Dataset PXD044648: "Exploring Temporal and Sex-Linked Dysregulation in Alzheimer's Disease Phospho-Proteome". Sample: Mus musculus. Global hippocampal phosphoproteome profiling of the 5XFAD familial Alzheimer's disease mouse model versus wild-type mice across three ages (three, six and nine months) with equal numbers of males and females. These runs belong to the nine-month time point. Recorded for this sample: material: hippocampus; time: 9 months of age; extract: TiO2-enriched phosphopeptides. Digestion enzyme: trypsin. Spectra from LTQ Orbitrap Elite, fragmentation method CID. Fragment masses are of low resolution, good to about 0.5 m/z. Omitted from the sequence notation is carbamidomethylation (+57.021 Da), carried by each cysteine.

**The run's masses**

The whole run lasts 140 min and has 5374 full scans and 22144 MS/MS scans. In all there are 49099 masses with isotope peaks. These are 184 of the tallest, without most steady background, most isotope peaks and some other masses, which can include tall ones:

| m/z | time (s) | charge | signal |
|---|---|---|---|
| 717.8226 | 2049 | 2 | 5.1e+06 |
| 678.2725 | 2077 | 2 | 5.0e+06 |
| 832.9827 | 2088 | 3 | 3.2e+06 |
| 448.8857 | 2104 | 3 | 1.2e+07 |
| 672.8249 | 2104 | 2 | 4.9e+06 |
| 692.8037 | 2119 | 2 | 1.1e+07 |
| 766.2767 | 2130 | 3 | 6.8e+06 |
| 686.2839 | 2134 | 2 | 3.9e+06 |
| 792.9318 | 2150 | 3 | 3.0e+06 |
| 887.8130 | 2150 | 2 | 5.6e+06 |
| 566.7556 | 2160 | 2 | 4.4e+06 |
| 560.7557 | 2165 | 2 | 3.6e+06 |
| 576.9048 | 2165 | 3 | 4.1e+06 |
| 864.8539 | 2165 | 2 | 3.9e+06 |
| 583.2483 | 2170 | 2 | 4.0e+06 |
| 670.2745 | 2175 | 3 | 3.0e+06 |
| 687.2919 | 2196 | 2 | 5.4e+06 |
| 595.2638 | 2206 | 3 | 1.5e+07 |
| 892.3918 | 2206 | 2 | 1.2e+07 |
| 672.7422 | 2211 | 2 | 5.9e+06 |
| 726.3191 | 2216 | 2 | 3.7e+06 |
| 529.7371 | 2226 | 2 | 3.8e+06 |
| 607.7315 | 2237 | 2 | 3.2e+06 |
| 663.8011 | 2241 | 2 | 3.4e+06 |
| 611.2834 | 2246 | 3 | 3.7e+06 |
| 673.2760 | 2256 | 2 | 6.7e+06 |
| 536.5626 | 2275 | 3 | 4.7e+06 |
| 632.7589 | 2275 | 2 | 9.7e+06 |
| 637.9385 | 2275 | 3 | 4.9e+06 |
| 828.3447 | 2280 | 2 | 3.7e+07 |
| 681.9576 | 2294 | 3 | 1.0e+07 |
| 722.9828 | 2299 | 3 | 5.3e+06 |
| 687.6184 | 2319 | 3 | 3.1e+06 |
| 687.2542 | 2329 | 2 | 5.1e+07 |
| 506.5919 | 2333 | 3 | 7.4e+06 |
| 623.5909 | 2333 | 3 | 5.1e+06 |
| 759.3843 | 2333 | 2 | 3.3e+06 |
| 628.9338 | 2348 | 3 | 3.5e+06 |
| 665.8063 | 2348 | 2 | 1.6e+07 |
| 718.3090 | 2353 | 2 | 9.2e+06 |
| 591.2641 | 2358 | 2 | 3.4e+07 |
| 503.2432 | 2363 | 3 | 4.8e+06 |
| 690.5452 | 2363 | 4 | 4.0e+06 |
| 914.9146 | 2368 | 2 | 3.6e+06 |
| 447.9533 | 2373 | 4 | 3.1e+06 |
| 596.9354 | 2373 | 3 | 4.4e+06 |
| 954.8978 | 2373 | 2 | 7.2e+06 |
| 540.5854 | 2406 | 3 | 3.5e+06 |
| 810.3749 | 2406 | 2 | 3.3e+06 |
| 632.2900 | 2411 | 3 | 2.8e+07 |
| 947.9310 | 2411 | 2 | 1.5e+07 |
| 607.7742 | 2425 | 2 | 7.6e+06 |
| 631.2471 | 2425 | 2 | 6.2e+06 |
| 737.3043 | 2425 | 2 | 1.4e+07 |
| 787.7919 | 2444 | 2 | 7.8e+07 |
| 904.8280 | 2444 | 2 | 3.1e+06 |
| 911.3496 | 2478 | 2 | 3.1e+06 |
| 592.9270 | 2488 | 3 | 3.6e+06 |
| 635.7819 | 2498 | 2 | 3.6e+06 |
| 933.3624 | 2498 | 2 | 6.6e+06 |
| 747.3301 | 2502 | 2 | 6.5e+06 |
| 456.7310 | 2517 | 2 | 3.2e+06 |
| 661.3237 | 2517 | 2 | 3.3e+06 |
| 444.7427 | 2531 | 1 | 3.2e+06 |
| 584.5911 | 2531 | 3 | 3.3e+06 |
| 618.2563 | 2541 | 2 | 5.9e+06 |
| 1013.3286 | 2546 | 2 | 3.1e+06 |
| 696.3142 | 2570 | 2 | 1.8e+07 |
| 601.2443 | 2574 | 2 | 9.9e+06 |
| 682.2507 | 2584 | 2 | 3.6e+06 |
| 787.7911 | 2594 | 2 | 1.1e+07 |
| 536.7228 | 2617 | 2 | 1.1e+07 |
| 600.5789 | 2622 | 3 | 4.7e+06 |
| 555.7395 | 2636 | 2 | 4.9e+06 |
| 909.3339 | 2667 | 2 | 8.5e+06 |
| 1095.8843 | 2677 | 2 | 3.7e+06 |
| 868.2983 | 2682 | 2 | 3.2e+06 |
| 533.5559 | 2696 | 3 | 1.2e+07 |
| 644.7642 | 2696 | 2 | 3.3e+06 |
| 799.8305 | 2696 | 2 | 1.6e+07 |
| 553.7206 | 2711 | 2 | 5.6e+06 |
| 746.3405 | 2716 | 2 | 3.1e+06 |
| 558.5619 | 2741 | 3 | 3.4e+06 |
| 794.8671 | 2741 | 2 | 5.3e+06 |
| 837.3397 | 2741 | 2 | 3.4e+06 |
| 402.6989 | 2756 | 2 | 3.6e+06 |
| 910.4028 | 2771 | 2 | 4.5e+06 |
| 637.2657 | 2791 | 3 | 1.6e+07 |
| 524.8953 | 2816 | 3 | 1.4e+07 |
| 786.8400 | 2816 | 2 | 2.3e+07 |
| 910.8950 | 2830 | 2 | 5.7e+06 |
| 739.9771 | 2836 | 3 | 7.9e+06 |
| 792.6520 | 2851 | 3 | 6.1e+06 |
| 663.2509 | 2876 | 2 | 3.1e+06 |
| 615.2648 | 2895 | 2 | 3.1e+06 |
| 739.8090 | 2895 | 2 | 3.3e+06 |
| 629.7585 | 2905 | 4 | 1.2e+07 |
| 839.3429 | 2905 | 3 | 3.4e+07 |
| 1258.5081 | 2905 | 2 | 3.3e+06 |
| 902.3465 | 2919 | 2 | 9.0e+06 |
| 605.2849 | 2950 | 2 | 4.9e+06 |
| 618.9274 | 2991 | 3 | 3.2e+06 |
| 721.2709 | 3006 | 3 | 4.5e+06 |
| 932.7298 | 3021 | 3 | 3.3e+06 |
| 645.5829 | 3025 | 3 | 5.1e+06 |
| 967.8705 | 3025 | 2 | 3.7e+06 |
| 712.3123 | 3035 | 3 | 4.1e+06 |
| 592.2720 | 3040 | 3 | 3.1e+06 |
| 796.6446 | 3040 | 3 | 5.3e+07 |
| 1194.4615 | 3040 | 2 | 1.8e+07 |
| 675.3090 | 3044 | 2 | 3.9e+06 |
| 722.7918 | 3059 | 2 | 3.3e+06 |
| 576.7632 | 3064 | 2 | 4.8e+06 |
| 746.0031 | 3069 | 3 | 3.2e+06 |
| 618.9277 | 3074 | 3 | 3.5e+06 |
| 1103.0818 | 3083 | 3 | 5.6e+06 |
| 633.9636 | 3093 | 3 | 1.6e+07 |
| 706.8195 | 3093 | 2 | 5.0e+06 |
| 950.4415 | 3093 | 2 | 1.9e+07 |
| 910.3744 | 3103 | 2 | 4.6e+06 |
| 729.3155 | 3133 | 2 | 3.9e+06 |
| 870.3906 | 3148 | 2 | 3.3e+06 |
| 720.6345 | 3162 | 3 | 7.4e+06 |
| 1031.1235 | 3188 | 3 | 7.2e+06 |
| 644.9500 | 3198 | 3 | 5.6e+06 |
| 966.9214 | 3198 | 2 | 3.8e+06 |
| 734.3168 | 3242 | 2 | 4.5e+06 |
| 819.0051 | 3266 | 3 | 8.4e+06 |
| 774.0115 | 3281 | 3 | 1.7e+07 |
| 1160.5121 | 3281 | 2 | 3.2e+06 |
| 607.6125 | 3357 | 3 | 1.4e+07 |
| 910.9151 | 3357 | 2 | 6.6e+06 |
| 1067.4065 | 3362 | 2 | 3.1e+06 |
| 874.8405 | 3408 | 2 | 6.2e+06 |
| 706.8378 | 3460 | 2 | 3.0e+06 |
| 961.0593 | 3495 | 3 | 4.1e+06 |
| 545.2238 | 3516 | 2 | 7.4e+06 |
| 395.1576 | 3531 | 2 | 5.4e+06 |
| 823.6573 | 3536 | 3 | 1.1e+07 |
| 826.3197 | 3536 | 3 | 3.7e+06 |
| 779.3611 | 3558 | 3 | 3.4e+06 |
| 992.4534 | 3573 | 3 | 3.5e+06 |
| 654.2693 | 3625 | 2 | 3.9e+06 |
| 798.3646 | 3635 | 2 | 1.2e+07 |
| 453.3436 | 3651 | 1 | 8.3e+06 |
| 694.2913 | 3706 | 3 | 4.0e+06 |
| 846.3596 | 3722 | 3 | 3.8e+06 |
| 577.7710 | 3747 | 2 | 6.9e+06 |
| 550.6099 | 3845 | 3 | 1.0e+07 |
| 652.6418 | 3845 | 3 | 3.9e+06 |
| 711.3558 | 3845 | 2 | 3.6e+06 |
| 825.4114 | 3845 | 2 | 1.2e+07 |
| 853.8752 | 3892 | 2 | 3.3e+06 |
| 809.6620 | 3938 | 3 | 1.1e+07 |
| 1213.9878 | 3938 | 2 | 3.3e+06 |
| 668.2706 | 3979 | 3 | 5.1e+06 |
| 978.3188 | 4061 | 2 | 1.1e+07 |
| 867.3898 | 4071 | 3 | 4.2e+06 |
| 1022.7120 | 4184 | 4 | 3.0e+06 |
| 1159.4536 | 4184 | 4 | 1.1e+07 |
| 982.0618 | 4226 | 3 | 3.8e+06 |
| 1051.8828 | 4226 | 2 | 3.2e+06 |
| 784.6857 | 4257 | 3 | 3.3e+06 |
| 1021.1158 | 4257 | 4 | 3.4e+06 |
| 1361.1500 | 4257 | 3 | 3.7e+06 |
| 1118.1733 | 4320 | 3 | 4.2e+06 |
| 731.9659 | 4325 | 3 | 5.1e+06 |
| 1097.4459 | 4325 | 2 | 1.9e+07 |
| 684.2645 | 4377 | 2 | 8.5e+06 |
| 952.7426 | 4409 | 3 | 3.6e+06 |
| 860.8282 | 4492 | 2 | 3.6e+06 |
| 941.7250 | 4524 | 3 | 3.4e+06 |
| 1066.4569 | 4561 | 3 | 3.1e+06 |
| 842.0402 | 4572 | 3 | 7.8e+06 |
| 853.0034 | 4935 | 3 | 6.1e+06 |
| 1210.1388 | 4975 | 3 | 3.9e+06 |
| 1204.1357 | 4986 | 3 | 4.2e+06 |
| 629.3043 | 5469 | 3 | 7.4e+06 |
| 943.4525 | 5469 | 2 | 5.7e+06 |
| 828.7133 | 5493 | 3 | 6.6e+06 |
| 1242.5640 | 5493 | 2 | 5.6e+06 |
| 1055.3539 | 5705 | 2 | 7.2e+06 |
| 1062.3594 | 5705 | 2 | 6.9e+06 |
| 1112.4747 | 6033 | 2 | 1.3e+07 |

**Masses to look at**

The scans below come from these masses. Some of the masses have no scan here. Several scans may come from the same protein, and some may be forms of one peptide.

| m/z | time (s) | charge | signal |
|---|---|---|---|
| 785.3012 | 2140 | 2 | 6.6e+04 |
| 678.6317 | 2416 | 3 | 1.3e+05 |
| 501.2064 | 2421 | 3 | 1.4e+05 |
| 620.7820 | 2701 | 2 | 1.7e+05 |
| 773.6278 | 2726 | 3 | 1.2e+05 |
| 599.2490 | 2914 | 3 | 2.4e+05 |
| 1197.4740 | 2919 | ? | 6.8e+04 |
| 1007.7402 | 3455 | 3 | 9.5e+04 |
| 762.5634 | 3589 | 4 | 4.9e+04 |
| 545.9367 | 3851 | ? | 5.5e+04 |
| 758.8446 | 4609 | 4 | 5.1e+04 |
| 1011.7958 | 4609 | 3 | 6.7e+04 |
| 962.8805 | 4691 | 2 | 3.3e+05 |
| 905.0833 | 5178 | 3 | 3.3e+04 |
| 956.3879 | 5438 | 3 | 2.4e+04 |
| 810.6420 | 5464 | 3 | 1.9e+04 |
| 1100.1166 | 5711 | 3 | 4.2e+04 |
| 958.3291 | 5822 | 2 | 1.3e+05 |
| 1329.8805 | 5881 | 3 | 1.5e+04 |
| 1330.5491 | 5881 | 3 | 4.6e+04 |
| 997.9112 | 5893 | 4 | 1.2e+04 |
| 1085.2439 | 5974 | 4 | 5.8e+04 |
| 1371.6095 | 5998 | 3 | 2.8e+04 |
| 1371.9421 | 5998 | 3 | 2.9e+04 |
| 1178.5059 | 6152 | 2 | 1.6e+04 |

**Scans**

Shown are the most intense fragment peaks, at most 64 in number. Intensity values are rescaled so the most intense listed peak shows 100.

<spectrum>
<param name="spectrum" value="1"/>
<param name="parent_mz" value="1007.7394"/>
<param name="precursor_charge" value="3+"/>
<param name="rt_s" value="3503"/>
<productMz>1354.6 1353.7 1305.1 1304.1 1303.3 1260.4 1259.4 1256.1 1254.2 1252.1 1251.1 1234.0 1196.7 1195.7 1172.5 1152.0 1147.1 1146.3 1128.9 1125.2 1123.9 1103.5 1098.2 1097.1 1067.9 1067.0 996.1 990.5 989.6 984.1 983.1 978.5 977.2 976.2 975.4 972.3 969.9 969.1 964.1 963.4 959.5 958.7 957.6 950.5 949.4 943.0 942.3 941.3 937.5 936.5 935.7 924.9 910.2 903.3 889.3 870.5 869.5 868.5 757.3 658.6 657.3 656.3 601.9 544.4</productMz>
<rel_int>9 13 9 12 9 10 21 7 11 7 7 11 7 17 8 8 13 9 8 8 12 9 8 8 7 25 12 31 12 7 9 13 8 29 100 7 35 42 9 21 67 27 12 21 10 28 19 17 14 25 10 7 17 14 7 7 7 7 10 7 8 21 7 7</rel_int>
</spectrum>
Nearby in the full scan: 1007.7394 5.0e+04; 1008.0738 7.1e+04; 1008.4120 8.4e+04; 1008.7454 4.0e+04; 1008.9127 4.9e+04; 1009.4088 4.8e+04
Sequence: SEVTSQSGLS[+79.9663]NS[+79.9663]S[+79.9663]DSLDSSTRPPSVTR
Conf.: very low
Could also be: SEVTSQSGLS[+79.9663]NSS[+79.9663]DS[+79.9663]LDSSTRPPSVTR, very low; SEVTSQSGLS[+79.9663]NS[+79.9663]SDS[+79.9663]LDSSTRPPSVTR, very low; SEVTSQSGLSNS[+79.9663]S[+79.9663]DS[+79.9663]LDSSTRPPSVTR, very low
From: Disks large-associated protein 4 (Dlgap4, B1AZP2)
Ion assignments (top candidate):
544.4 → y10 2+
601.9 → y11 2+
658.6 → y12 2+
1067.0 → y18 2+
1123.9 → y19 2+
1152.0 → y20 2+
1195.7 → y21 2+
1259.4 → y22 2+
1303.3 → y23 2+
1353.7 → y24 2+
889.3 → b9
910.2 → b16 2+
1254.2 → y23-H3PO4 2+
656.3 → y6 or y17 3+
975.4 → p-H3PO4 3+

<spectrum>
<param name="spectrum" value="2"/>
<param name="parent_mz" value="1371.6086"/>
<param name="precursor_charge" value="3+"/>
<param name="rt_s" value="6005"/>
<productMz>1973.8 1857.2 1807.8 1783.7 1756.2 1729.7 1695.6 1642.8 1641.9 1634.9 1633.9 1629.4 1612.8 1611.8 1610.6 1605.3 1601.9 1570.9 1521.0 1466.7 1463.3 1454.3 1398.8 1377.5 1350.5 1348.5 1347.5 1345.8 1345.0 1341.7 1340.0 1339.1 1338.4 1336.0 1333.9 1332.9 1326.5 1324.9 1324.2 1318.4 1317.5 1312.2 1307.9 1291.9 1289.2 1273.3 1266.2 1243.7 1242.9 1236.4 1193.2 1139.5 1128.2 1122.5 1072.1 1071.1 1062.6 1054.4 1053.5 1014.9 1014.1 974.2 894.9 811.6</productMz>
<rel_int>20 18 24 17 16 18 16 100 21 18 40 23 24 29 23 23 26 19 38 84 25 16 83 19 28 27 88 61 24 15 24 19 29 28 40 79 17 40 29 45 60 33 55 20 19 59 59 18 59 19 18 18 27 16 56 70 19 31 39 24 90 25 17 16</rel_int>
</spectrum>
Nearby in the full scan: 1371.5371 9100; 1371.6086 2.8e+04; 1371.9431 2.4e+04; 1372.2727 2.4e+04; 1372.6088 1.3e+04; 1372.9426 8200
Sequence: DLATVNTNPFDEPDVTELNPFGDPDSEEPITETTS[+79.9663]PK isolated at M+1
Conf.: low
Could also be: DLATVNTNPFDEPDVTELN[+0.9840]PFGDPDSEEPITET[+79.9663]TSPK, very low; DLATVNTNPFDEPDVTELNPFGDPDSEEPIT[+79.9663]ETTSPK isolated at M+1, very low; DLATVNTNPFDEPDVTELNPFGDPDSEEPITET[+79.9663]TSPK isolated at M+1, very low
From: EH domain-binding protein 1 (Ehbp1, Q69ZW3), if the peptide is right
Ion assignments (top candidate):
1053.5 → y9
1610.6 → y14
1014.1 → y18 2+
1071.1 → y19 2+
1317.5 → b12
1729.7 → b16
1242.9 → y22 2+ or b23-H2O 2+
1054.4 → y9 iso1
1318.4 → b12 iso1

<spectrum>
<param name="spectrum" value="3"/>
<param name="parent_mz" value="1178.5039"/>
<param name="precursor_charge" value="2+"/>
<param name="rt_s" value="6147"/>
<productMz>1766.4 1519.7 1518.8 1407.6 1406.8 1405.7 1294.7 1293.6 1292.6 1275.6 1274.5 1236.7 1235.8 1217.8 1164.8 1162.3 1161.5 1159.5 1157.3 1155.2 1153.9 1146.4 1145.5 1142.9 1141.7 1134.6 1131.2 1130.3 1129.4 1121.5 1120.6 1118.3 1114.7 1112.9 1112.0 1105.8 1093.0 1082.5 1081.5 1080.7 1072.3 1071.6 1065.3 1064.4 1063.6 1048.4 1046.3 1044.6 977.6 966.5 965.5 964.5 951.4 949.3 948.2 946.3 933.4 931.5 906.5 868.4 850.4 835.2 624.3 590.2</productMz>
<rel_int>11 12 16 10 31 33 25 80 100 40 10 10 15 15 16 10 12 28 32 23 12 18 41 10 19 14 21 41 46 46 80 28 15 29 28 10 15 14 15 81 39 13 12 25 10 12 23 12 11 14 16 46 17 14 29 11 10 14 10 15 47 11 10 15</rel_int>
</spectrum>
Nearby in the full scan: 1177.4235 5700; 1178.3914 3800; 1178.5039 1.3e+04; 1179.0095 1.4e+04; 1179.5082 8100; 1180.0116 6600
Sequence: SASS[+79.9663]S[+79.9663]EELINTLNFLDEAQK
Conf.: very low
Could also be: SAS[+79.9663]SS[+79.9663]EELINTLNFLDEAQK, very low; SAS[+79.9663]S[+79.9663]SEELINTLNFLDEAQK, very low; S[+79.9663]ASSS[+79.9663]EELINTLNFLDEAQK, very low
From: EH domain-binding protein 1 (Ehbp1, Q69ZW3), if the peptide is right
Ion assignments (top candidate):
590.2 → y5
850.4 → y7
964.5 → y8
1292.6 → y11
1405.7 → y12
1518.8 → y13
951.4 → b8
1064.4 → b9
1274.5 → y11-H2O
933.4 → b8-H2O
1046.3 → b9-H2O
1161.5 → y10-NH3 or b10-NH3
1129.4 → p-H3PO4 2+
965.5 → y8 iso1
1065.3 → b9 iso1
1293.6 → y11 iso1
1406.8 → y12 iso1
1519.7 → y13 iso1

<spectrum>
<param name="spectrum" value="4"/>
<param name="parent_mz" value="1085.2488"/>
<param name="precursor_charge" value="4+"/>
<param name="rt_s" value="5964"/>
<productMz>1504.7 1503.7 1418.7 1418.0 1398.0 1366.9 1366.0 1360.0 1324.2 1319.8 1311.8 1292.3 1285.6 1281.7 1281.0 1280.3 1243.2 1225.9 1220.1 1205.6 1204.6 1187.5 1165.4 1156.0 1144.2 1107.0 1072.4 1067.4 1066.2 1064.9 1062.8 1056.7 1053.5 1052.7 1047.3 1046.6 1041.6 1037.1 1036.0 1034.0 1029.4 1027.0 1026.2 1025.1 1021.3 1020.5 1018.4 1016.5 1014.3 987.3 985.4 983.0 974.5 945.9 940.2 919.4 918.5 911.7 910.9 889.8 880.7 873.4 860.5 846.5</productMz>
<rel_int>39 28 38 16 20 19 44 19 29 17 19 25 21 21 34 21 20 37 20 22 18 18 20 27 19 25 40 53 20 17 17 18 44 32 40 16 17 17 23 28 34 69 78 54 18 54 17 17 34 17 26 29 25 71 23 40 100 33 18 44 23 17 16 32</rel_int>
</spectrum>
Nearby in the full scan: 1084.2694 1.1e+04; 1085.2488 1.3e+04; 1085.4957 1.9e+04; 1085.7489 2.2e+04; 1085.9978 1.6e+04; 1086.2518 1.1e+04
Sequence: TSEFPTPLFSGPLEPVACGSVISEGSPLTEQEESS[+79.9663]PSHDR
Conf.: low
Could also be: TSEFPTPLFSGPLEPVACGSVISEGSPLTEQEES[+79.9663]SPSHDR, very low; TSEFPTPLFSGPLEPVACGSVISEGSPLTEQEESSPS[+79.9663]HDR, very low; TSEFPTPLFSGPLEPVACGSVISEGS[+79.9663]PLTEQEESSPSHDR, very low
From: SRSF protein kinase 2 (Srpk2, O54781)
Ion assignments (top candidate):
846.5 → y14 2+
918.5 → y16 2+
1204.6 → y22 2+
1418.0 → y26 2+
945.9 → y26 3+
1225.9 → y34 3+
873.4 → b8
1020.5 → b9
1503.7 → b14
1144.2 → b22 2+
1281.0 → b25 2+
1324.2 → b26 2+

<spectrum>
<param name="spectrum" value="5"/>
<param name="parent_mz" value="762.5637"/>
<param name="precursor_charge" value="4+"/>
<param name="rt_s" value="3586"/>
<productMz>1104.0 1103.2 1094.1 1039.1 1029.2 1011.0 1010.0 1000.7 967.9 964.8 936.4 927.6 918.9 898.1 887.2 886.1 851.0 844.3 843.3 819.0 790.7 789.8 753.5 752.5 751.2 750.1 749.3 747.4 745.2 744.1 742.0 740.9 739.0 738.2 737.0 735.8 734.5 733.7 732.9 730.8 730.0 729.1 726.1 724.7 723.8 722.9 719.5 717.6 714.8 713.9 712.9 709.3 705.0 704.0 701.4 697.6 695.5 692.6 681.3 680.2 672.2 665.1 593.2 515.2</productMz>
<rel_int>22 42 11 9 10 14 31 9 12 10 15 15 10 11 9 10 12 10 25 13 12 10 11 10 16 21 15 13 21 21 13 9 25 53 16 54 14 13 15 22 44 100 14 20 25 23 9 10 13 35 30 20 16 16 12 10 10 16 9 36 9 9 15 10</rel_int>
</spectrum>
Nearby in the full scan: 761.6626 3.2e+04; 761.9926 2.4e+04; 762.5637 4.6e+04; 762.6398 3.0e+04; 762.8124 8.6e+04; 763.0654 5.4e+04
Sequence: EDLHPDPEVQS[+79.9663]AKDETFGEYSDSDEK
Conf.: low
Could also be: EDLHPDPEVQSAKDET[+79.9663]FGEYSDSDEK, very low
From: Neural cell adhesion molecule L1-like protein (Chl1, P70232), if the peptide is right
Ion assignments (top candidate):
593.2 → y5
680.2 → y6
843.3 → y7
886.1 → b15 2+
936.4 → b16 2+
1010.0 → b17 2+
1103.2 → b19 2+
735.8 → b19 3+
738.2 → p-H3PO4 4+
681.3 → y6 iso1
844.3 → y7 iso1

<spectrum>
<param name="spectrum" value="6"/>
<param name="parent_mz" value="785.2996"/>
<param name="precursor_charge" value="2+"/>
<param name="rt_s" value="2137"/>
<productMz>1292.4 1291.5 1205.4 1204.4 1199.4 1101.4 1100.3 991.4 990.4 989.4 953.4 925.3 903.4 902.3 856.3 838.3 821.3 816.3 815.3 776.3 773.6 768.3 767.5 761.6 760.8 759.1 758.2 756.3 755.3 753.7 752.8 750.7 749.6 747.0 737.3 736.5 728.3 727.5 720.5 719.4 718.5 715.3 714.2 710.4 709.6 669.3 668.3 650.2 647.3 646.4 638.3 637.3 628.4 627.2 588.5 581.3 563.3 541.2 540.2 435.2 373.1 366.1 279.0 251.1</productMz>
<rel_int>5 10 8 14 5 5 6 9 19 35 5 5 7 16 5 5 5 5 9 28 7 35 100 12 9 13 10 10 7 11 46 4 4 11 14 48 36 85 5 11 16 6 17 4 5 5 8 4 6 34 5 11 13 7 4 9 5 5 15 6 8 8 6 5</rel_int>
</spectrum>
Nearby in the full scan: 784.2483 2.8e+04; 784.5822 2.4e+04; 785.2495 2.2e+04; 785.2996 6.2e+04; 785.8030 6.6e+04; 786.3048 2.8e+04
Sequence: DYSSQSSTSSS[+79.9663]PEK
Conf.: high
From: 480-kDa ankyrinG (Ank3, W6PPR4)
Ion assignments:
373.1 → y3
540.2 → y4
627.2 → y5
714.2 → y6
815.3 → y7
902.3 → y8
989.4 → y9
1204.4 → y11
1291.5 → y12
646.4 → y12 2+
279.0 → b2
366.1 → b3
581.3 → b5
668.3 → b6
755.3 → b7
856.3 → b8
1100.3 → y10-NH3
637.3 → y12-H2O 2+
435.2 → b4-H2O
563.3 → b5-H2O
650.2 → b6-H2O
838.3 → b8-H2O
925.3 → b9-H2O
251.1 → a2
736.5 → p-H3PO4 2+
776.3 → p-H2O 2+
541.2 → y4 iso1
715.3 → y6 iso1
816.3 → y7 iso1
903.4 → y8 iso1
990.4 → y9 iso1
1101.4 → y10-NH3 iso1
1205.4 → y11 iso1
1292.4 → y12 iso1

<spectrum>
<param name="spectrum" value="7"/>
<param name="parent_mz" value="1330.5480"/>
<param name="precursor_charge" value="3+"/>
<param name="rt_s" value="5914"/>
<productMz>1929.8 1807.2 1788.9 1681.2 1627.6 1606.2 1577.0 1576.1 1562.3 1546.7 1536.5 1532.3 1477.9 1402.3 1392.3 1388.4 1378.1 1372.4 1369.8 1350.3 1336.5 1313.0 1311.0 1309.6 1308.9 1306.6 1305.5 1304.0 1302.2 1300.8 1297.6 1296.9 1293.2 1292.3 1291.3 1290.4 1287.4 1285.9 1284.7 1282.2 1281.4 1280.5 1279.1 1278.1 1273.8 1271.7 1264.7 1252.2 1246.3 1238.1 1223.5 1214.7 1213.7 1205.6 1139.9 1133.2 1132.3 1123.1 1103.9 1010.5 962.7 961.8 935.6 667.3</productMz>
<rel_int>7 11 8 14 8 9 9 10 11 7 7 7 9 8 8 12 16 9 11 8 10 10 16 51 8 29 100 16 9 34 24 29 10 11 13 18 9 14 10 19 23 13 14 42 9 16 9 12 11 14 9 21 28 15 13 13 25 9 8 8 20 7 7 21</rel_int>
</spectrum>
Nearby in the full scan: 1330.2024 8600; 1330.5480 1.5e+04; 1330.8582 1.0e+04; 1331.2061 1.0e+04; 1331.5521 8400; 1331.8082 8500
Sequence: NMQPTES[+79.9663]ADS[+79.9663]LVEYGEGDQSIFNEDGSFIGAYTGAK isolated at M+2
Conf.: very low
Could also be: NMQPT[+79.9663]ESADS[+79.9663]LVEYGEGDQSIFNEDGSFIGAYTGAK isolated at M+2, very low; NMQPT[+79.9663]ES[+79.9663]ADSLVEYGEGDQSIFNEDGSFIGAYTGAK isolated at M+2, very low; N[+0.9840]MQPT[+79.9663]ESADS[+79.9663]LVEYGEGDQSIFNEDGSFIGAYTGAK isolated at M+1, very low
From: Neural cell adhesion molecule L1-like protein (Chl1, P70232), if the peptide is right
Ion assignments (top candidate):
667.3 → y7
1010.5 → y19 2+
1103.9 → y21 2+
1132.3 → y22 2+
1213.7 → y23 2+
1278.1 → y24 2+
1627.6 → b14-H3PO4

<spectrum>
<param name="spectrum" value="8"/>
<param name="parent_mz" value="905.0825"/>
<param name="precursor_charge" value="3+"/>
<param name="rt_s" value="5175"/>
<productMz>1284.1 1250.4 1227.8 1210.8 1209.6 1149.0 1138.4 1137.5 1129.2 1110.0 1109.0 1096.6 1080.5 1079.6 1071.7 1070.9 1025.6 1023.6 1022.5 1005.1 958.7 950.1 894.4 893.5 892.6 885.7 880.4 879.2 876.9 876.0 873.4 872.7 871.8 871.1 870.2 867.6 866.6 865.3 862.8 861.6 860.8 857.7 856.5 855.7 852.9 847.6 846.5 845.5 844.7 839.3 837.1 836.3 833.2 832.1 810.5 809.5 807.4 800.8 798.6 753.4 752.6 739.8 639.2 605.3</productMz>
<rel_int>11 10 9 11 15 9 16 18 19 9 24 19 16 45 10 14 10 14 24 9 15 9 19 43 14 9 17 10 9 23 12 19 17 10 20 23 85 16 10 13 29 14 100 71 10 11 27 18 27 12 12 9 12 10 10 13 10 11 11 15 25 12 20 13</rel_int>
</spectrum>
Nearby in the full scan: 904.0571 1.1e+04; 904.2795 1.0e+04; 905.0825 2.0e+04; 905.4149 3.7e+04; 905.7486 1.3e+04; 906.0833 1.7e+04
Sequence: ITEIVNQLNALS[+79.9663]SLDEDQDDCIK
Conf.: low
Could also be: ITEIVNQLNALSS[+79.9663]LDEDQDDCIK, low
From: EH domain-binding protein 1 (Ehbp1, Q69ZW3)
Ion assignments (top candidate):
893.5 → y7
1137.5 → y9
809.5 → y13 2+
958.7 → y16 2+
1079.6 → y18 2+
1129.2 → y19 2+
798.6 → b7
1025.6 → b9
1096.6 → b10
1209.6 → b11
846.5 → b15 2+
1227.8 → b21 2+
1022.5 → y8 or y17 2+
1250.4 → y21 2+ or y10
872.7 → p-H3PO4 3+
894.4 → y7 iso1
1138.4 → y9 iso1
1210.8 → b11 iso1

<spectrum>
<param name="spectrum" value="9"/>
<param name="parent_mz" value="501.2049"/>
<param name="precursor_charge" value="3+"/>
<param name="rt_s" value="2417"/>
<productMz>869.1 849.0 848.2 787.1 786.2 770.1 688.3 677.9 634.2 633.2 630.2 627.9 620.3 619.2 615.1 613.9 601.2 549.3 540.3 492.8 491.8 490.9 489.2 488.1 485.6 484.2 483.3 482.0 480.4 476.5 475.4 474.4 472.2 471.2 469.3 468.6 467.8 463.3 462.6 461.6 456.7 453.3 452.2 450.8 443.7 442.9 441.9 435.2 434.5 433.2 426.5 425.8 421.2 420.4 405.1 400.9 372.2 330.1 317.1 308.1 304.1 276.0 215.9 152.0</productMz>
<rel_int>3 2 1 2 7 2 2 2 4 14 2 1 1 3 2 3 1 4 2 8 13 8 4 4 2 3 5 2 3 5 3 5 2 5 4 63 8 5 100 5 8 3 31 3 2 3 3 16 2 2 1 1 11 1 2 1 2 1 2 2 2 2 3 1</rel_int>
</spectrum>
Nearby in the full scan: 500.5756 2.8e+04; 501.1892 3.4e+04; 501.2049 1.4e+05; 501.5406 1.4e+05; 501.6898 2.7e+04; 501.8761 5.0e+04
Sequence: QSNASS[+79.9663]DVEVEEK
Conf.: moderate
Could also be: QSNAS[+79.9663]SDVEVEEK, very low; QS[+79.9663]NASSDVEVEEK, very low
From: PC4 and SFRS1-interacting protein (Psip1, Q99JF8)
Ion assignments (top candidate):
405.1 → y3
633.2 → y5
770.1 → b7
435.2 → b8 2+
450.8 → b9-H3PO4 2+
490.9 → b9-H2O 2+
468.6 → p-H3PO4 3+
634.2 → y5 iso1

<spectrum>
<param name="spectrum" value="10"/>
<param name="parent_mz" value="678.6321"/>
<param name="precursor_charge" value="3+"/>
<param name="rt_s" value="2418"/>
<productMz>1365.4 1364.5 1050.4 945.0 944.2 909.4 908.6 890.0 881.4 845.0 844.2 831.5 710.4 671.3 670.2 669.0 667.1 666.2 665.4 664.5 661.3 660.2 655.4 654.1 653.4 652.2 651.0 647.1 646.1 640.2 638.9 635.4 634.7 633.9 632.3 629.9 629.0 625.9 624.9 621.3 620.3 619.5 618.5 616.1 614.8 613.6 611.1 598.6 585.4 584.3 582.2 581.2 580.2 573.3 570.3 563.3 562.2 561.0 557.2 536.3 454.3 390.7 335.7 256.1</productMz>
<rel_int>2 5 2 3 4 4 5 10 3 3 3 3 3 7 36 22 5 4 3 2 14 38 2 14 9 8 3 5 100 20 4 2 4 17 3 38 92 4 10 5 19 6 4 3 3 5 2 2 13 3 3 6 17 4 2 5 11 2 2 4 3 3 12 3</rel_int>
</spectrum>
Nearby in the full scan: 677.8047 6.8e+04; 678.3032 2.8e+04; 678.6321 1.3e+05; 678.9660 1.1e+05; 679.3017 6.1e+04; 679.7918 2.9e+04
Sequence: RVPTQQS[+79.9663]EDDQPPEEAK
Conf.: very high
From: 480-kDa ankyrinG (Ank3, W6PPR4)
Ion assignments:
573.3 → y5
670.2 → y6
335.7 → y6 2+
890.0 → y15 2+
256.1 → b2
454.3 → b4
710.4 → b6
1364.5 → b11
653.4 → y6-NH3
633.9 → b11-H3PO4 2+
654.1 → y11-H2O 2+ or y11-NH3 2+
646.1 → p-H3PO4 3+
671.3 → y6 iso1
1365.4 → b11 iso1

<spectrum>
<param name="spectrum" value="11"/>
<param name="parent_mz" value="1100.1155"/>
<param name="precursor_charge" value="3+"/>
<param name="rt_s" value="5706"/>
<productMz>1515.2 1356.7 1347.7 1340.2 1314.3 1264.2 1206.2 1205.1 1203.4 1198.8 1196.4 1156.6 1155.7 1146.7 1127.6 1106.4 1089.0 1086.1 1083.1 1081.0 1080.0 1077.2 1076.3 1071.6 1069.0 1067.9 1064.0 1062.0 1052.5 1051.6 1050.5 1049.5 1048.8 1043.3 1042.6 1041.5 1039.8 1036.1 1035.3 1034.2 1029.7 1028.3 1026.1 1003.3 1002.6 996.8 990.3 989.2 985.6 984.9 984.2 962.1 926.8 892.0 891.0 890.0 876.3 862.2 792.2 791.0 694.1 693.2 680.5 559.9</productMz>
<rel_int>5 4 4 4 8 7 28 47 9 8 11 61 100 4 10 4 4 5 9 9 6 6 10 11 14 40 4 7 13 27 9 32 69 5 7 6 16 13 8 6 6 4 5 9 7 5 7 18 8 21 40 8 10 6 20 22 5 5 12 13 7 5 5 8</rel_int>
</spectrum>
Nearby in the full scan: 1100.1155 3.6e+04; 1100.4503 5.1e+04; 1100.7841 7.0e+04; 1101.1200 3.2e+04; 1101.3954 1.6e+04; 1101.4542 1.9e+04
Sequence: [-17.0265]-QDS[+79.9663]DS[+79.9663]DVVDVEDTEQDFIGEDHPVVIPR
Conf.: high
From: Calmodulin-regulated spectrin-associated protein 1 (Camsap1, A2AHC3)
Ion assignments:
680.5 → y6
559.9 → y10 2+
926.8 → y16 2+
984.2 → y17 2+
1048.8 → y18 2+
1155.7 → y20 2+
1205.1 → y21 2+
791.0 → b6
890.0 → b7
989.2 → b8
1203.4 → b10
1034.2 → b17 2+
1089.0 → y19-H2O 2+
693.2 → b6-H3PO4
1314.3 → b11-H2O
985.6 → b17-H3PO4 2+
1076.3 → a9
1067.9 → p-H3PO4 3+
990.3 → b8 iso1

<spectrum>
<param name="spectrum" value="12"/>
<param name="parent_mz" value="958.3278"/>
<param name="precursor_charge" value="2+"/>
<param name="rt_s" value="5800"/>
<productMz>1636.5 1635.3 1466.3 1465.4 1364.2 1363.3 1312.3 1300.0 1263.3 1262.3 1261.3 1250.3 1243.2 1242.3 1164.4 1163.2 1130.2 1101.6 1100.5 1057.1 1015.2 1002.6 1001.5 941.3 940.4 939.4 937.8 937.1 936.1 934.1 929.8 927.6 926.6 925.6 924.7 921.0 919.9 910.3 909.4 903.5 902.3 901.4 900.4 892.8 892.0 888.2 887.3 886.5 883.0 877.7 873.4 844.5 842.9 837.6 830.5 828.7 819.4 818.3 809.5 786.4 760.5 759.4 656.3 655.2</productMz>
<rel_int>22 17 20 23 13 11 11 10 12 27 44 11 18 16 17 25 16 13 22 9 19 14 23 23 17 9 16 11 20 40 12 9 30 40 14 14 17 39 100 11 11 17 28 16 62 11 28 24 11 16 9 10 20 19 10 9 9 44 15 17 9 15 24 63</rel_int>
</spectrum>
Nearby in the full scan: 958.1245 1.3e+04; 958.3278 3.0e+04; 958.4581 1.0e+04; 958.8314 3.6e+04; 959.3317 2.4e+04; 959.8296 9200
Sequence: EESEES[+79.9663]DEDMGFGLFD
Conf.: low
Could also be: EESEES[+79.9663]EDDMGFGLFD, very low
Ion assignments (top candidate):
655.2 → y6
786.4 → y7
1312.3 → y11
1015.2 → b8
1130.2 → b9
1261.3 → b10
1465.4 → b12
1163.2 → b10-H3PO4
1243.2 → b10-H2O
909.4 → p-H3PO4 2+
656.3 → y6 iso1
1164.4 → b10-H3PO4 iso1
1262.3 → b10 iso1
1466.3 → b12 iso1

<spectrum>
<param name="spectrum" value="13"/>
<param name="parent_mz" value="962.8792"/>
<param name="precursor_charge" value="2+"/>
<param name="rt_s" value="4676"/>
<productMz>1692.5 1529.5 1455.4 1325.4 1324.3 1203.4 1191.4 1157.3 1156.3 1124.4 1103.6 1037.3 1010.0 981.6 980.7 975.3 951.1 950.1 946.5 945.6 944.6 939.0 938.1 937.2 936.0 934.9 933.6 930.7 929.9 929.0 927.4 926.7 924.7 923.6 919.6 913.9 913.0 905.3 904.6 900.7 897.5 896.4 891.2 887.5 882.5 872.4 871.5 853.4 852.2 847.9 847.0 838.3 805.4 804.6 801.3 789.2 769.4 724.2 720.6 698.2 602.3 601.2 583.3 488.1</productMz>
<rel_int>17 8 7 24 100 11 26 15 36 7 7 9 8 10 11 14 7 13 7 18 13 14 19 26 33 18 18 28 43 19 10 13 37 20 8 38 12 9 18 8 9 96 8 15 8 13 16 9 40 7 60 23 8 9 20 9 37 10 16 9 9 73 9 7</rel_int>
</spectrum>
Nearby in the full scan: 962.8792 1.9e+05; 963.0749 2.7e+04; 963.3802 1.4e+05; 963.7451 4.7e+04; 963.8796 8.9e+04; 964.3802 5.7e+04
Sequence: ILDQMPAT[+79.9663]PSS[+79.9663]PMYVD
Conf.: moderate
Could also be: ILDQMPAT[+79.9663]PS[+79.9663]SPMYVD, very low; ILDQMPATPS[+79.9663]S[+79.9663]PMYVD, very low
From: Dual specificity mitogen-activated protein kinase kinase 4 (Map2k4, P47809)
Ion assignments (top candidate):
975.3 → y8
1156.3 → y9
1324.3 → y11
1455.4 → y12
601.2 → b5
698.2 → b6
769.4 → b7
1529.5 → b13
1692.5 → b14
583.3 → b5-H2O
852.2 → b8-H3PO4
1203.4 → b11-H3PO4
913.9 → p-H3PO4 2+
602.3 → b5 iso1
853.4 → b8-H3PO4 iso1
1157.3 → y9 iso1
1325.4 → y11 iso1

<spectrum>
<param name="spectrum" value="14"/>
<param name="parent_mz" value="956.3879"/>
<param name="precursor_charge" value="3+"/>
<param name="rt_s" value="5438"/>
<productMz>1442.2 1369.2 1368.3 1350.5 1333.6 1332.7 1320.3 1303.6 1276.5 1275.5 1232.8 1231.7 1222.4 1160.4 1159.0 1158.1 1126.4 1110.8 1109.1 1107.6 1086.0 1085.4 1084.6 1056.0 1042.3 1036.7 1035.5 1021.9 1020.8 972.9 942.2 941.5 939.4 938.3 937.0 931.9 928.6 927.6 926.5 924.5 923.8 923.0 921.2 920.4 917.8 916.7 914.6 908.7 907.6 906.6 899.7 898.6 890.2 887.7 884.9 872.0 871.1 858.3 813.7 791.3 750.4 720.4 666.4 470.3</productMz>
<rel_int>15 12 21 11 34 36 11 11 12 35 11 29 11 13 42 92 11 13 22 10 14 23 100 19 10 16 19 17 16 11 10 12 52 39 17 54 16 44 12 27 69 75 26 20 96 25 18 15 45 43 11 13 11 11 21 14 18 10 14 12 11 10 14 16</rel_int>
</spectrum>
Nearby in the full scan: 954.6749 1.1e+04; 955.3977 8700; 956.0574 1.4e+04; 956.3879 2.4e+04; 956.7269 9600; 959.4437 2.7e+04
Sequence: MADSFFGADAILES[+79.9663]PDDFSQHDQDK isolated at M+1
Conf.: high
From: 480-kDa ankyrinG (Ank3, W6PPR4)
Ion assignments:
666.4 → y11 2+
871.1 → y14 2+
927.6 → y15 2+
1020.8 → y17 2+
1056.0 → y18 2+
1084.6 → y19 2+
1158.1 → y20 2+
1231.7 → y21 2+
1275.5 → y22 2+
1332.7 → y23 2+
1368.3 → y24 2+
1126.4 → b11
931.9 → b17 2+
1035.5 → y19-H3PO4 2+
1109.1 → y20-H3PO4 2+

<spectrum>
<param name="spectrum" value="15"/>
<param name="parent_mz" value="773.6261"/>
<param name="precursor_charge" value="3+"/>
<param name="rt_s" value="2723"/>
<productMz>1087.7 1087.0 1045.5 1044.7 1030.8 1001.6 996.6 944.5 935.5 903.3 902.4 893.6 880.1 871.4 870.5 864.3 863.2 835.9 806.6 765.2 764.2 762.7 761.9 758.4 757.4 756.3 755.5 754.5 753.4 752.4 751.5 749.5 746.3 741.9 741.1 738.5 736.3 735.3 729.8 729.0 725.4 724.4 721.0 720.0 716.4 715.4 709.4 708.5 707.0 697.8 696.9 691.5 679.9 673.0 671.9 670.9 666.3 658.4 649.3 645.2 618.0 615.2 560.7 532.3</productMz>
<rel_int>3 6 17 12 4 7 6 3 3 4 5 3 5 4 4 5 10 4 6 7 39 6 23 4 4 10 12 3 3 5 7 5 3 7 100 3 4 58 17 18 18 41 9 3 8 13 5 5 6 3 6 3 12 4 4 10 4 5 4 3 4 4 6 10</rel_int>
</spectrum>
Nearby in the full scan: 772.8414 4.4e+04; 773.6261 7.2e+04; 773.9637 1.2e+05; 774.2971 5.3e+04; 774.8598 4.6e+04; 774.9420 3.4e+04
Sequence: DDSNEEENKDS[+79.9663]LVDDEEEK
Conf.: high
Could also be: DDS[+79.9663]NEEENKDSLVDDEEEK, very low
From: Thioredoxin-related transmembrane protein 4 (Tmx4, Q8C0L0)
Ion assignments (top candidate):
764.2 → y6
863.2 → y7
1044.7 → y17 2+
735.3 → y18 3+
679.9 → b12-H3PO4 2+
729.0 → b12 2+ or b13-H3PO4 2+
741.1 → p-H3PO4 3+
765.2 → y6 iso1
864.3 → y7 iso1

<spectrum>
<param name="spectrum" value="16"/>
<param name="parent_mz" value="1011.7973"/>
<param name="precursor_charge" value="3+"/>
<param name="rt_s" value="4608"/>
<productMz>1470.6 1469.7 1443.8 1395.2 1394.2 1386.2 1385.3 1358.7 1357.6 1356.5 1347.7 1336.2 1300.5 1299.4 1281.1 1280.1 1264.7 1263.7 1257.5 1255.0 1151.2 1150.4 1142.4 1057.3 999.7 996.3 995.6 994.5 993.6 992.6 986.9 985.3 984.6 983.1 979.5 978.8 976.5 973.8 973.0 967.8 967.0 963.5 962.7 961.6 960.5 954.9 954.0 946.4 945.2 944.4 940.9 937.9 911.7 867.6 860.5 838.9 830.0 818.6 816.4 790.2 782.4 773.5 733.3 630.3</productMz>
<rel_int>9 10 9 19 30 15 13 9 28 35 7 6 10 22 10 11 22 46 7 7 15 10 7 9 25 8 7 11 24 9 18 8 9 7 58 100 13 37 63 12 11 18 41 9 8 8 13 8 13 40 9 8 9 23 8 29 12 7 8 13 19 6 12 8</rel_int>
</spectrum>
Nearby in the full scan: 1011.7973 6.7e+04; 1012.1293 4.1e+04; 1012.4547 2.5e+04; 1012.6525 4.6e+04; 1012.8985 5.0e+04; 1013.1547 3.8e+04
Sequence: DSHS[+79.9663]PEGSTATYHLLGPQEEGEGVLDVK isolated at M+1
Conf.: low
Could also be: DSHSPEGS[+79.9663]TATYHLLGPQEEGEGVLDVK isolated at M+1, very low; DS[+79.9663]HSPEGSTATYHLLGPQEEGEGVLDVK isolated at M+1, very low; DSHSPEGST[+79.9663]ATYHLLGPQEEGEGVLDVK isolated at M+1, very low
From: Peroxisomal membrane protein PEX14 (Pex14, Q9R0A0)
Ion assignments (top candidate):
630.3 → y6
816.4 → y8
1299.4 → y12
1356.5 → y13
1469.7 → y14
860.5 → y16 2+
992.6 → y18 2+
1263.7 → y24 2+
944.4 → y26 3+
973.0 → y27 3+
790.2 → b7
1150.4 → b11
782.4 → b14 2+
838.9 → b15 2+
867.6 → b16 2+
979.5 → b18 2+
1280.1 → b24 2+
1394.2 → b26 2+
1443.8 → b27 2+
962.7 → b27 3+
773.5 → b14-H2O 2+
818.6 → b16-H3PO4 2+
733.3 → b14-H3PO4 2+ or b6
978.8 → p-H3PO4 3+
1300.5 → y12 iso1
1357.6 → y13 iso1
1470.6 → y14 iso1

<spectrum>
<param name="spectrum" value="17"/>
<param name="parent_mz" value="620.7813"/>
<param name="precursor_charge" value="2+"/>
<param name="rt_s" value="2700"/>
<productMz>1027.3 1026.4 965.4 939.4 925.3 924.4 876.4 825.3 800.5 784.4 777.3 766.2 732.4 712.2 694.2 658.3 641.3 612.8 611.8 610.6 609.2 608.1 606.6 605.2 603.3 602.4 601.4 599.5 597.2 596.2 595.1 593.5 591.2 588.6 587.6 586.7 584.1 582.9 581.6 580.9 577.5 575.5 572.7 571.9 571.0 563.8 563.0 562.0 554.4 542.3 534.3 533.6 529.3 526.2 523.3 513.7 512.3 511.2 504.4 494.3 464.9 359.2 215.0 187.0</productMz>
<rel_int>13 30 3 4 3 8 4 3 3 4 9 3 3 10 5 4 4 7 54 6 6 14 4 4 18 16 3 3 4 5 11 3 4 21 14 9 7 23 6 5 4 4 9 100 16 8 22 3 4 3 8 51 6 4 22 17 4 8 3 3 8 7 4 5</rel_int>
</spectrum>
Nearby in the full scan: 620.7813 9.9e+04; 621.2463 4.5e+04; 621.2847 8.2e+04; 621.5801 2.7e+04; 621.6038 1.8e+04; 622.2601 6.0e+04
Sequence: TISNLEGS[+79.9663]PSR
Conf.: high
From: ERC protein 2 (Erc2, Q6PH08)
Ion assignments:
359.2 → y3
526.2 → y4
582.9 → y5
712.2 → y6
825.3 → y7
939.4 → y8
1026.4 → y9
513.7 → y9 2+
215.0 → b2
529.3 → b5
658.3 → b6
694.2 → y6-H2O
464.9 → y9-H3PO4 2+
511.2 → b5-H2O
641.3 → b6-NH3
784.4 → b8-H3PO4
187.0 → a2
571.9 → p-H3PO4 2+
611.8 → p-H2O 2+
1027.3 → y9 iso1

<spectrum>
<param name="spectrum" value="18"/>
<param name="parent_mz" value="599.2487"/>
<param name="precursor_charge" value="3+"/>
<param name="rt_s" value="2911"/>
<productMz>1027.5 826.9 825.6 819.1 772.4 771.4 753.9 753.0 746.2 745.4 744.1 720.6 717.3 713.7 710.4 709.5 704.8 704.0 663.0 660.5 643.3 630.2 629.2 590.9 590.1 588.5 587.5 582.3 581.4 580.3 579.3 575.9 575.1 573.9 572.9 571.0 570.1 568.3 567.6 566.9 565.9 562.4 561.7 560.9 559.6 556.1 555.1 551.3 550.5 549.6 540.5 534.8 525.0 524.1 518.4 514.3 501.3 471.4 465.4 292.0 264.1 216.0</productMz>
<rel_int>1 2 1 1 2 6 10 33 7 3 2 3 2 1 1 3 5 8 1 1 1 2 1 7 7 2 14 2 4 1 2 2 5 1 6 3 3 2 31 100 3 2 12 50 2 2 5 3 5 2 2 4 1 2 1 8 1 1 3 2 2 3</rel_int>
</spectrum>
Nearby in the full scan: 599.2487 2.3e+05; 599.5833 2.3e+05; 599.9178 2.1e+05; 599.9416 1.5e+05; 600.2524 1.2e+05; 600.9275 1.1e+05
Sequence: CMSCLPYRES[+79.9663]REK
Conf.: very high
From: Receptor-type tyrosine-protein phosphatase zeta (Ptprz1, B9EKR1)
Ion assignments:
572.9 → y8 2+
709.5 → y10 2+
753.0 → y11 2+
292.0 → b2
534.8 → b8 2+
704.0 → y11-H3PO4 2+
264.1 → a2
566.9 → p-H3PO4 3+

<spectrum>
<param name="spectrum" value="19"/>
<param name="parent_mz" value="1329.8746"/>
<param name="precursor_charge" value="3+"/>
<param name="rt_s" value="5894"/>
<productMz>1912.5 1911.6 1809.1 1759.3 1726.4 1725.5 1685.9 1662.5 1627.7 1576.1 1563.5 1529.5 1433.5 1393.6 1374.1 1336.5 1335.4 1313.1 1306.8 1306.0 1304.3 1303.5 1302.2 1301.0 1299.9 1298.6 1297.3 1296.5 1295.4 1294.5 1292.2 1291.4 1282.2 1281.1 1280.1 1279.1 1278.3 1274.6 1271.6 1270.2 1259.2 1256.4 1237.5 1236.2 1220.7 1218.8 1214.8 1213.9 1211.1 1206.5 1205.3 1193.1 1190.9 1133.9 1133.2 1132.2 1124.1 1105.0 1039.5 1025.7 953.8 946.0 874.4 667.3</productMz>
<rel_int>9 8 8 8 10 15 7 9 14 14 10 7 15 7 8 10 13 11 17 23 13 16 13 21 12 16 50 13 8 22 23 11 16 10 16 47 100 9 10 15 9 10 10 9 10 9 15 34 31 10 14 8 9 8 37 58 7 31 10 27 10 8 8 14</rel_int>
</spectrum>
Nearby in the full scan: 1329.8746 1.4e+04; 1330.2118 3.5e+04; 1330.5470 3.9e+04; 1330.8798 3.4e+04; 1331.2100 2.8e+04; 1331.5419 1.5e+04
Sequence: NMQPTES[+79.9663]ADS[+79.9663]LVEYGEGDQSIFNEDGSFIGAYTGAK
Conf.: very low
Could also be: NMQPT[+79.9663]ES[+79.9663]ADSLVEYGEGDQSIFNEDGSFIGAYTGAK, very low; NMQPT[+79.9663]ESADS[+79.9663]LVEYGEGDQSIFNEDGSFIGAYTGAK, very low
From: Neural cell adhesion molecule L1-like protein (Chl1, P70232), if the peptide is right
Ion assignments (top candidate):
667.3 → y7
1132.2 → y22 2+
1213.9 → y23 2+
1278.3 → y24 2+
1759.3 → y32 2+
1433.5 → b12
1911.6 → b16
1298.6 → y13-NH3
1335.4 → b12-H3PO4
1627.7 → b14-H3PO4
1725.5 → b14 or b31 2+
1297.3 → p-H3PO4 3+
1336.5 → b12-H3PO4 iso1
1912.5 → b16 iso1

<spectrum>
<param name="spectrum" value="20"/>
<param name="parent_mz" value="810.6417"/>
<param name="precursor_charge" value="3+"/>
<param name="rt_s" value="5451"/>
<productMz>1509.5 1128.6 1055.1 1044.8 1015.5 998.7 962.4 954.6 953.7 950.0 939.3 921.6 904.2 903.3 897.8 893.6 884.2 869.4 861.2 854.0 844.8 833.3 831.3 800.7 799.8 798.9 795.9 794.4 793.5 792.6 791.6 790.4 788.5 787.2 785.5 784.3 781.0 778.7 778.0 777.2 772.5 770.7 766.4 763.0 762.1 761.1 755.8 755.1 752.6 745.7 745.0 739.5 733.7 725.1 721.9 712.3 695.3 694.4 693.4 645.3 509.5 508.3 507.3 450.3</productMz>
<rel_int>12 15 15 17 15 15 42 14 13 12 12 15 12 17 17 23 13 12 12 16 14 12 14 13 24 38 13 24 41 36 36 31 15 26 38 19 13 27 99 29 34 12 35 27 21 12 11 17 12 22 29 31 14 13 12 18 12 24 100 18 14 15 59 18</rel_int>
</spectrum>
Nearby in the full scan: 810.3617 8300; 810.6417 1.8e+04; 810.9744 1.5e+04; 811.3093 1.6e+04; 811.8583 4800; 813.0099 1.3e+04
Sequence: SNISGWWS[+79.9663]S[+79.9663]DDNLDGEGGAFR
Conf.: moderate
Could also be: SNIS[+79.9663]GWWS[+79.9663]SDDNLDGEGGAFR, very low; S[+79.9663]NIS[+79.9663]GWWSSDDNLDGEGGAFR, very low; S[+79.9663]NISGWWS[+79.9663]SDDNLDGEGGAFR, very low
From: Disks large-associated protein 4 (Dlgap4, B1AZP2), if the peptide is right
Ion assignments (top candidate):
450.3 → y4
507.3 → y5
693.4 → y7
921.6 → y9
893.6 → y15 2+
645.3 → b6
831.3 → b7
1509.5 → b12
755.1 → b12 2+
869.4 → b14 2+
897.8 → b15 2+
962.4 → b16 2+
1055.1 → b19 2+
1128.6 → b20 2+
790.4 → y8-H2O
903.3 → y9-H2O
763.0 → b13-H3PO4 2+
778.0 → p-H3PO4 3+
508.3 → y5 iso1
694.4 → y7 iso1
904.2 → y9-H2O iso1

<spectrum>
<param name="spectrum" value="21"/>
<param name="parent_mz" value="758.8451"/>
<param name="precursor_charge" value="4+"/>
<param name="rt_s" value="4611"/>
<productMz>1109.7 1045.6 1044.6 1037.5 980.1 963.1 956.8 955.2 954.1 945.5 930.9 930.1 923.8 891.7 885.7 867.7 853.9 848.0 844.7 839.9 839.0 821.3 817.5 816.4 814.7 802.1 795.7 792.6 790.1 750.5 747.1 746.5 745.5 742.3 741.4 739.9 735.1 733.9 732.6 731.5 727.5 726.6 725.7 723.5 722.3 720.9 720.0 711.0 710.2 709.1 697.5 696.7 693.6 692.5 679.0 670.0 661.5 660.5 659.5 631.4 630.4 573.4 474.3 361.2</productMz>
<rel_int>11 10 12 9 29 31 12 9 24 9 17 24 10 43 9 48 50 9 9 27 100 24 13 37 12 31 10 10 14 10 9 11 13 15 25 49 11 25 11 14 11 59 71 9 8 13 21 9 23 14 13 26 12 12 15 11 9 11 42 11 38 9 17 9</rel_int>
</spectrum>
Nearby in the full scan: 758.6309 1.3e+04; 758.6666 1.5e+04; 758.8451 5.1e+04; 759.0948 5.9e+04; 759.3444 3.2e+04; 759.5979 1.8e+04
Sequence: DSHSPEGS[+79.9663]TATYHLLGPQEEGEGVLDVK
Conf.: very low
Could also be: DSHS[+79.9663]PEGSTATYHLLGPQEEGEGVLDVK, very low; DSHSPEGST[+79.9663]ATYHLLGPQEEGEGVLDVK, very low; DSHSPEGSTAT[+79.9663]YHLLGPQEEGEGVLDVK, very low
From: Peroxisomal membrane protein PEX14 (Pex14, Q9R0A0)
Ion assignments (top candidate):
361.2 → y3
474.3 → y4
573.4 → y5
630.4 → y6
816.4 → y8
945.5 → y9
679.0 → y13 2+
710.2 → b7
725.7 → b13 2+
839.0 → b15 2+
867.7 → b16 2+
980.1 → b18 2+
1044.6 → b19 2+
739.9 → b20 3+
853.9 → b24 3+
891.7 → b25 3+
963.1 → b27 3+
741.4 → y7-H2O
790.1 → b15-H3PO4 2+
631.4 → y6 iso1
711.0 → b7 iso1
742.3 → y7-H2O iso1
817.5 → y8 iso1

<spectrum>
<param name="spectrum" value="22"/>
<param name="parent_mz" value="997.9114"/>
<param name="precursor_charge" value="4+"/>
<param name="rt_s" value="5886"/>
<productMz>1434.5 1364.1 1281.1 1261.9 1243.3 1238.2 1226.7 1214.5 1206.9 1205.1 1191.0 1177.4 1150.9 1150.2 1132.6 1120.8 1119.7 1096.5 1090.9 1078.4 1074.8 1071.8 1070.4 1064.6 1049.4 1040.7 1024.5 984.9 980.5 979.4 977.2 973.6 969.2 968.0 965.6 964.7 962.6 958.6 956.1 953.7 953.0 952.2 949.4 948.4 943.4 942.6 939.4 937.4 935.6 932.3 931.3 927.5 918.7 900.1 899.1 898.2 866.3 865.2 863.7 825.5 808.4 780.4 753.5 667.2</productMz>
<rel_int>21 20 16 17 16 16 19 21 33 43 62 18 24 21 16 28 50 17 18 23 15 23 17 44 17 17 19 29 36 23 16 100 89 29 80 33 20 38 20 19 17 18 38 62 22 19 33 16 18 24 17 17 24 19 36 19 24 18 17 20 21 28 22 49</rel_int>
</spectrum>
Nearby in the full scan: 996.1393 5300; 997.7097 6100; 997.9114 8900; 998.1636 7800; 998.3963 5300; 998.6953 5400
Sequence: NMQPTES[+79.9663]ADS[+79.9663]LVEYGEGDQSIFNEDGSFIGAYTGAK isolated at M+1
Conf.: very low
Could also be: NMQPT[+79.9663]ESADS[+79.9663]LVEYGEGDQSIFNEDGSFIGAYTGAK isolated at M+1, very low; NMQPT[+79.9663]ES[+79.9663]ADSLVEYGEGDQSIFNEDGSFIGAYTGAK isolated at M+1, very low
From: Neural cell adhesion molecule L1-like protein (Chl1, P70232), if the peptide is right
Ion assignments (top candidate):
667.2 → y7
780.4 → y8
927.5 → y9
939.4 → b8
1150.2 → b20 2+
1206.9 → b21 2+
973.6 → p-H3PO4 4+

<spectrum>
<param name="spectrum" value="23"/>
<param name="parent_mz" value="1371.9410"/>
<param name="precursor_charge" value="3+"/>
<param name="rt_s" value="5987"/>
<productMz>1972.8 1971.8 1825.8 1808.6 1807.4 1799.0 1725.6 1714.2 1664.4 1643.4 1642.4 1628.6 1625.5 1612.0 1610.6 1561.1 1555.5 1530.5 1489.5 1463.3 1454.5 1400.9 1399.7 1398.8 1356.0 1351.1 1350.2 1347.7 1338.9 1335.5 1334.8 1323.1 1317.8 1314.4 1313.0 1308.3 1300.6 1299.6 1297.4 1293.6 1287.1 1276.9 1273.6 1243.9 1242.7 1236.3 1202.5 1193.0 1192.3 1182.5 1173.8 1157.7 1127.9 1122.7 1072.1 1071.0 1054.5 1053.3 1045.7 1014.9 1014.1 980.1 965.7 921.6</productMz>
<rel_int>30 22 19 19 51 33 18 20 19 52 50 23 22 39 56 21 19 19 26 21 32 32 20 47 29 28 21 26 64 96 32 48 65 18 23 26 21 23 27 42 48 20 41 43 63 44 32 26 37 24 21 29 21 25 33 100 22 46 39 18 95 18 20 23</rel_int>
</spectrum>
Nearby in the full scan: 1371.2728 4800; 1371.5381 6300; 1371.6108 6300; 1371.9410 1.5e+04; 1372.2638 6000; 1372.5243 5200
Sequence: DLATVNTNPFDEPDVTELNPFGDPDSEEPITETTS[+79.9663]PK isolated at M+2
Conf.: low
Could also be: DLATVNTNPFDEPDVTELN[+0.9840]PFGDPDSEEPIT[+79.9663]ETTSPK isolated at M+1, very low; DLATVNTNPFDEPDVTELNPFGDPDSEEPIT[+79.9663]ETTSPK isolated at M+2, very low; DLATVNTNPFDEPDVTELNPFGDPDSEEPITET[+79.9663]TSPK isolated at M+2, very low
From: EH domain-binding protein 1 (Ehbp1, Q69ZW3)
Ion assignments (top candidate):
1053.3 → y9
1182.5 → y10
1610.6 → y14
1725.6 → y15
1014.1 → y18 2+
1071.0 → y19 2+
1127.9 → y20 2+
1192.3 → y21 2+
1242.7 → y22 2+
1642.4 → y29 2+
1317.8 → b12
1628.6 → b15
1971.8 → b18
1530.5 → b28 2+
1299.6 → b12-H2O
1338.9 → p-H3PO4 3+
1054.5 → y9 iso1
1300.6 → b12-H2O iso1
1972.8 → b18 iso1

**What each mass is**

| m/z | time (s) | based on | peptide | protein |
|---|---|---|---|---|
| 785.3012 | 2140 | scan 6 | DYSSQSSTSSS[+79.9663]PEK | Ank3 |
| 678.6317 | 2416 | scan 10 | RVPTQQS[+79.9663]EDDQPPEEAK | Ank3 |
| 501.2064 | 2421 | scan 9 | QSNASS[+79.9663]DVEVEEK (site uncertain) | Psip1 |
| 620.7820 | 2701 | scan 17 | TISNLEGS[+79.9663]PSR | Erc2 |
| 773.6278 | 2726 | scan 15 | DDSNEEENKDS[+79.9663]LVDDEEEK (site uncertain) | Tmx4 |
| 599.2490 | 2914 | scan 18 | CMSCLPYRES[+79.9663]REK | Ptprz1 |
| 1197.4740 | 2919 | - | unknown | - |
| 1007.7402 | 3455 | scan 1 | SEVTSQSGLS[+79.9663]NS[+79.9663]S[+79.9663]DSLDSSTRPPSVTR (site uncertain) | Dlgap4 |
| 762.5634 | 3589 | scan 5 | EDLHPDPEVQS[+79.9663]AKDETFGEYSDSDEK (only a guess) | Chl1, if the peptide is right |
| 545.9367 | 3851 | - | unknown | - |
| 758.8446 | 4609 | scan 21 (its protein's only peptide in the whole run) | DSHSPEGS[+79.9663]TATYHLLGPQEEGEGVLDVK (site uncertain) | Pex14 (rests on one peptide) |
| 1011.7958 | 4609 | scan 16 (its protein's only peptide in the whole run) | DSHS[+79.9663]PEGSTATYHLLGPQEEGEGVLDVK isolated at M+1 (site uncertain) | Pex14 (rests on one peptide) |
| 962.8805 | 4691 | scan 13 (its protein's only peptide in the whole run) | ILDQMPAT[+79.9663]PSS[+79.9663]PMYVD (site uncertain) | Map2k4 (rests on one peptide) |
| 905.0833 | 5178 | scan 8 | ITEIVNQLNALS[+79.9663]SLDEDQDDCIK (site uncertain) | Ehbp1 |
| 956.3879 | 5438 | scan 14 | MADSFFGADAILES[+79.9663]PDDFSQHDQDK isolated at M+1 | Ank3 |
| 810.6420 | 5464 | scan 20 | SNISGWWS[+79.9663]S[+79.9663]DDNLDGEGGAFR (uncertain) | Dlgap4, if the peptide is right |
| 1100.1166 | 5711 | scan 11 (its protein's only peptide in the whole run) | [-17.0265]-QDS[+79.9663]DS[+79.9663]DVVDVEDTEQDFIGEDHPVVIPR | Camsap1 (rests on one peptide) |
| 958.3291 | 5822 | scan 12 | EESEES[+79.9663]DEDMGFGLFD (uncertain) | - |
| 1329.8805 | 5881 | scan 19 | NMQPTES[+79.9663]ADS[+79.9663]LVEYGEGDQSIFNEDGSFIGAYTGAK (only a guess) | Chl1, if the peptide is right |
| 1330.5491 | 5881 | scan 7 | NMQPTES[+79.9663]ADS[+79.9663]LVEYGEGDQSIFNEDGSFIGAYTGAK isolated at M+2 (only a guess) | Chl1, if the peptide is right |
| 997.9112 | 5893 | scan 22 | NMQPTES[+79.9663]ADS[+79.9663]LVEYGEGDQSIFNEDGSFIGAYTGAK isolated at M+1 (only a guess) | Chl1, if the peptide is right |
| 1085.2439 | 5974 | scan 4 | TSEFPTPLFSGPLEPVACGSVISEGSPLTEQEESS[+79.9663]PSHDR (site uncertain) | Srpk2 |
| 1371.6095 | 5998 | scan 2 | DLATVNTNPFDEPDVTELNPFGDPDSEEPITETTS[+79.9663]PK isolated at M+1 (uncertain) | Ehbp1, if the peptide is right |
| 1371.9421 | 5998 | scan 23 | DLATVNTNPFDEPDVTELNPFGDPDSEEPITETTS[+79.9663]PK isolated at M+2 (modification uncertain) | Ehbp1 |
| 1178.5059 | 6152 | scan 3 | SASS[+79.9663]S[+79.9663]EELINTLNFLDEAQK (only a guess) | Ehbp1, if the peptide is right |

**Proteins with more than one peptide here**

- Scans 6, 10 and 14: 3 peptides of 480-kDa ankyrinG (Ank3, W6PPR4). These scans cover residues 2088-2112, 2610-2623 and 2666-2682 of its 4332 residues.
- Scans 8 and 23: 2 peptides of EH domain-binding protein 1 (Ehbp1, Q69ZW3). These scans cover residues 210-232 and 261-297 of its 1231 residues. Scans 2 and 3 may belong here too.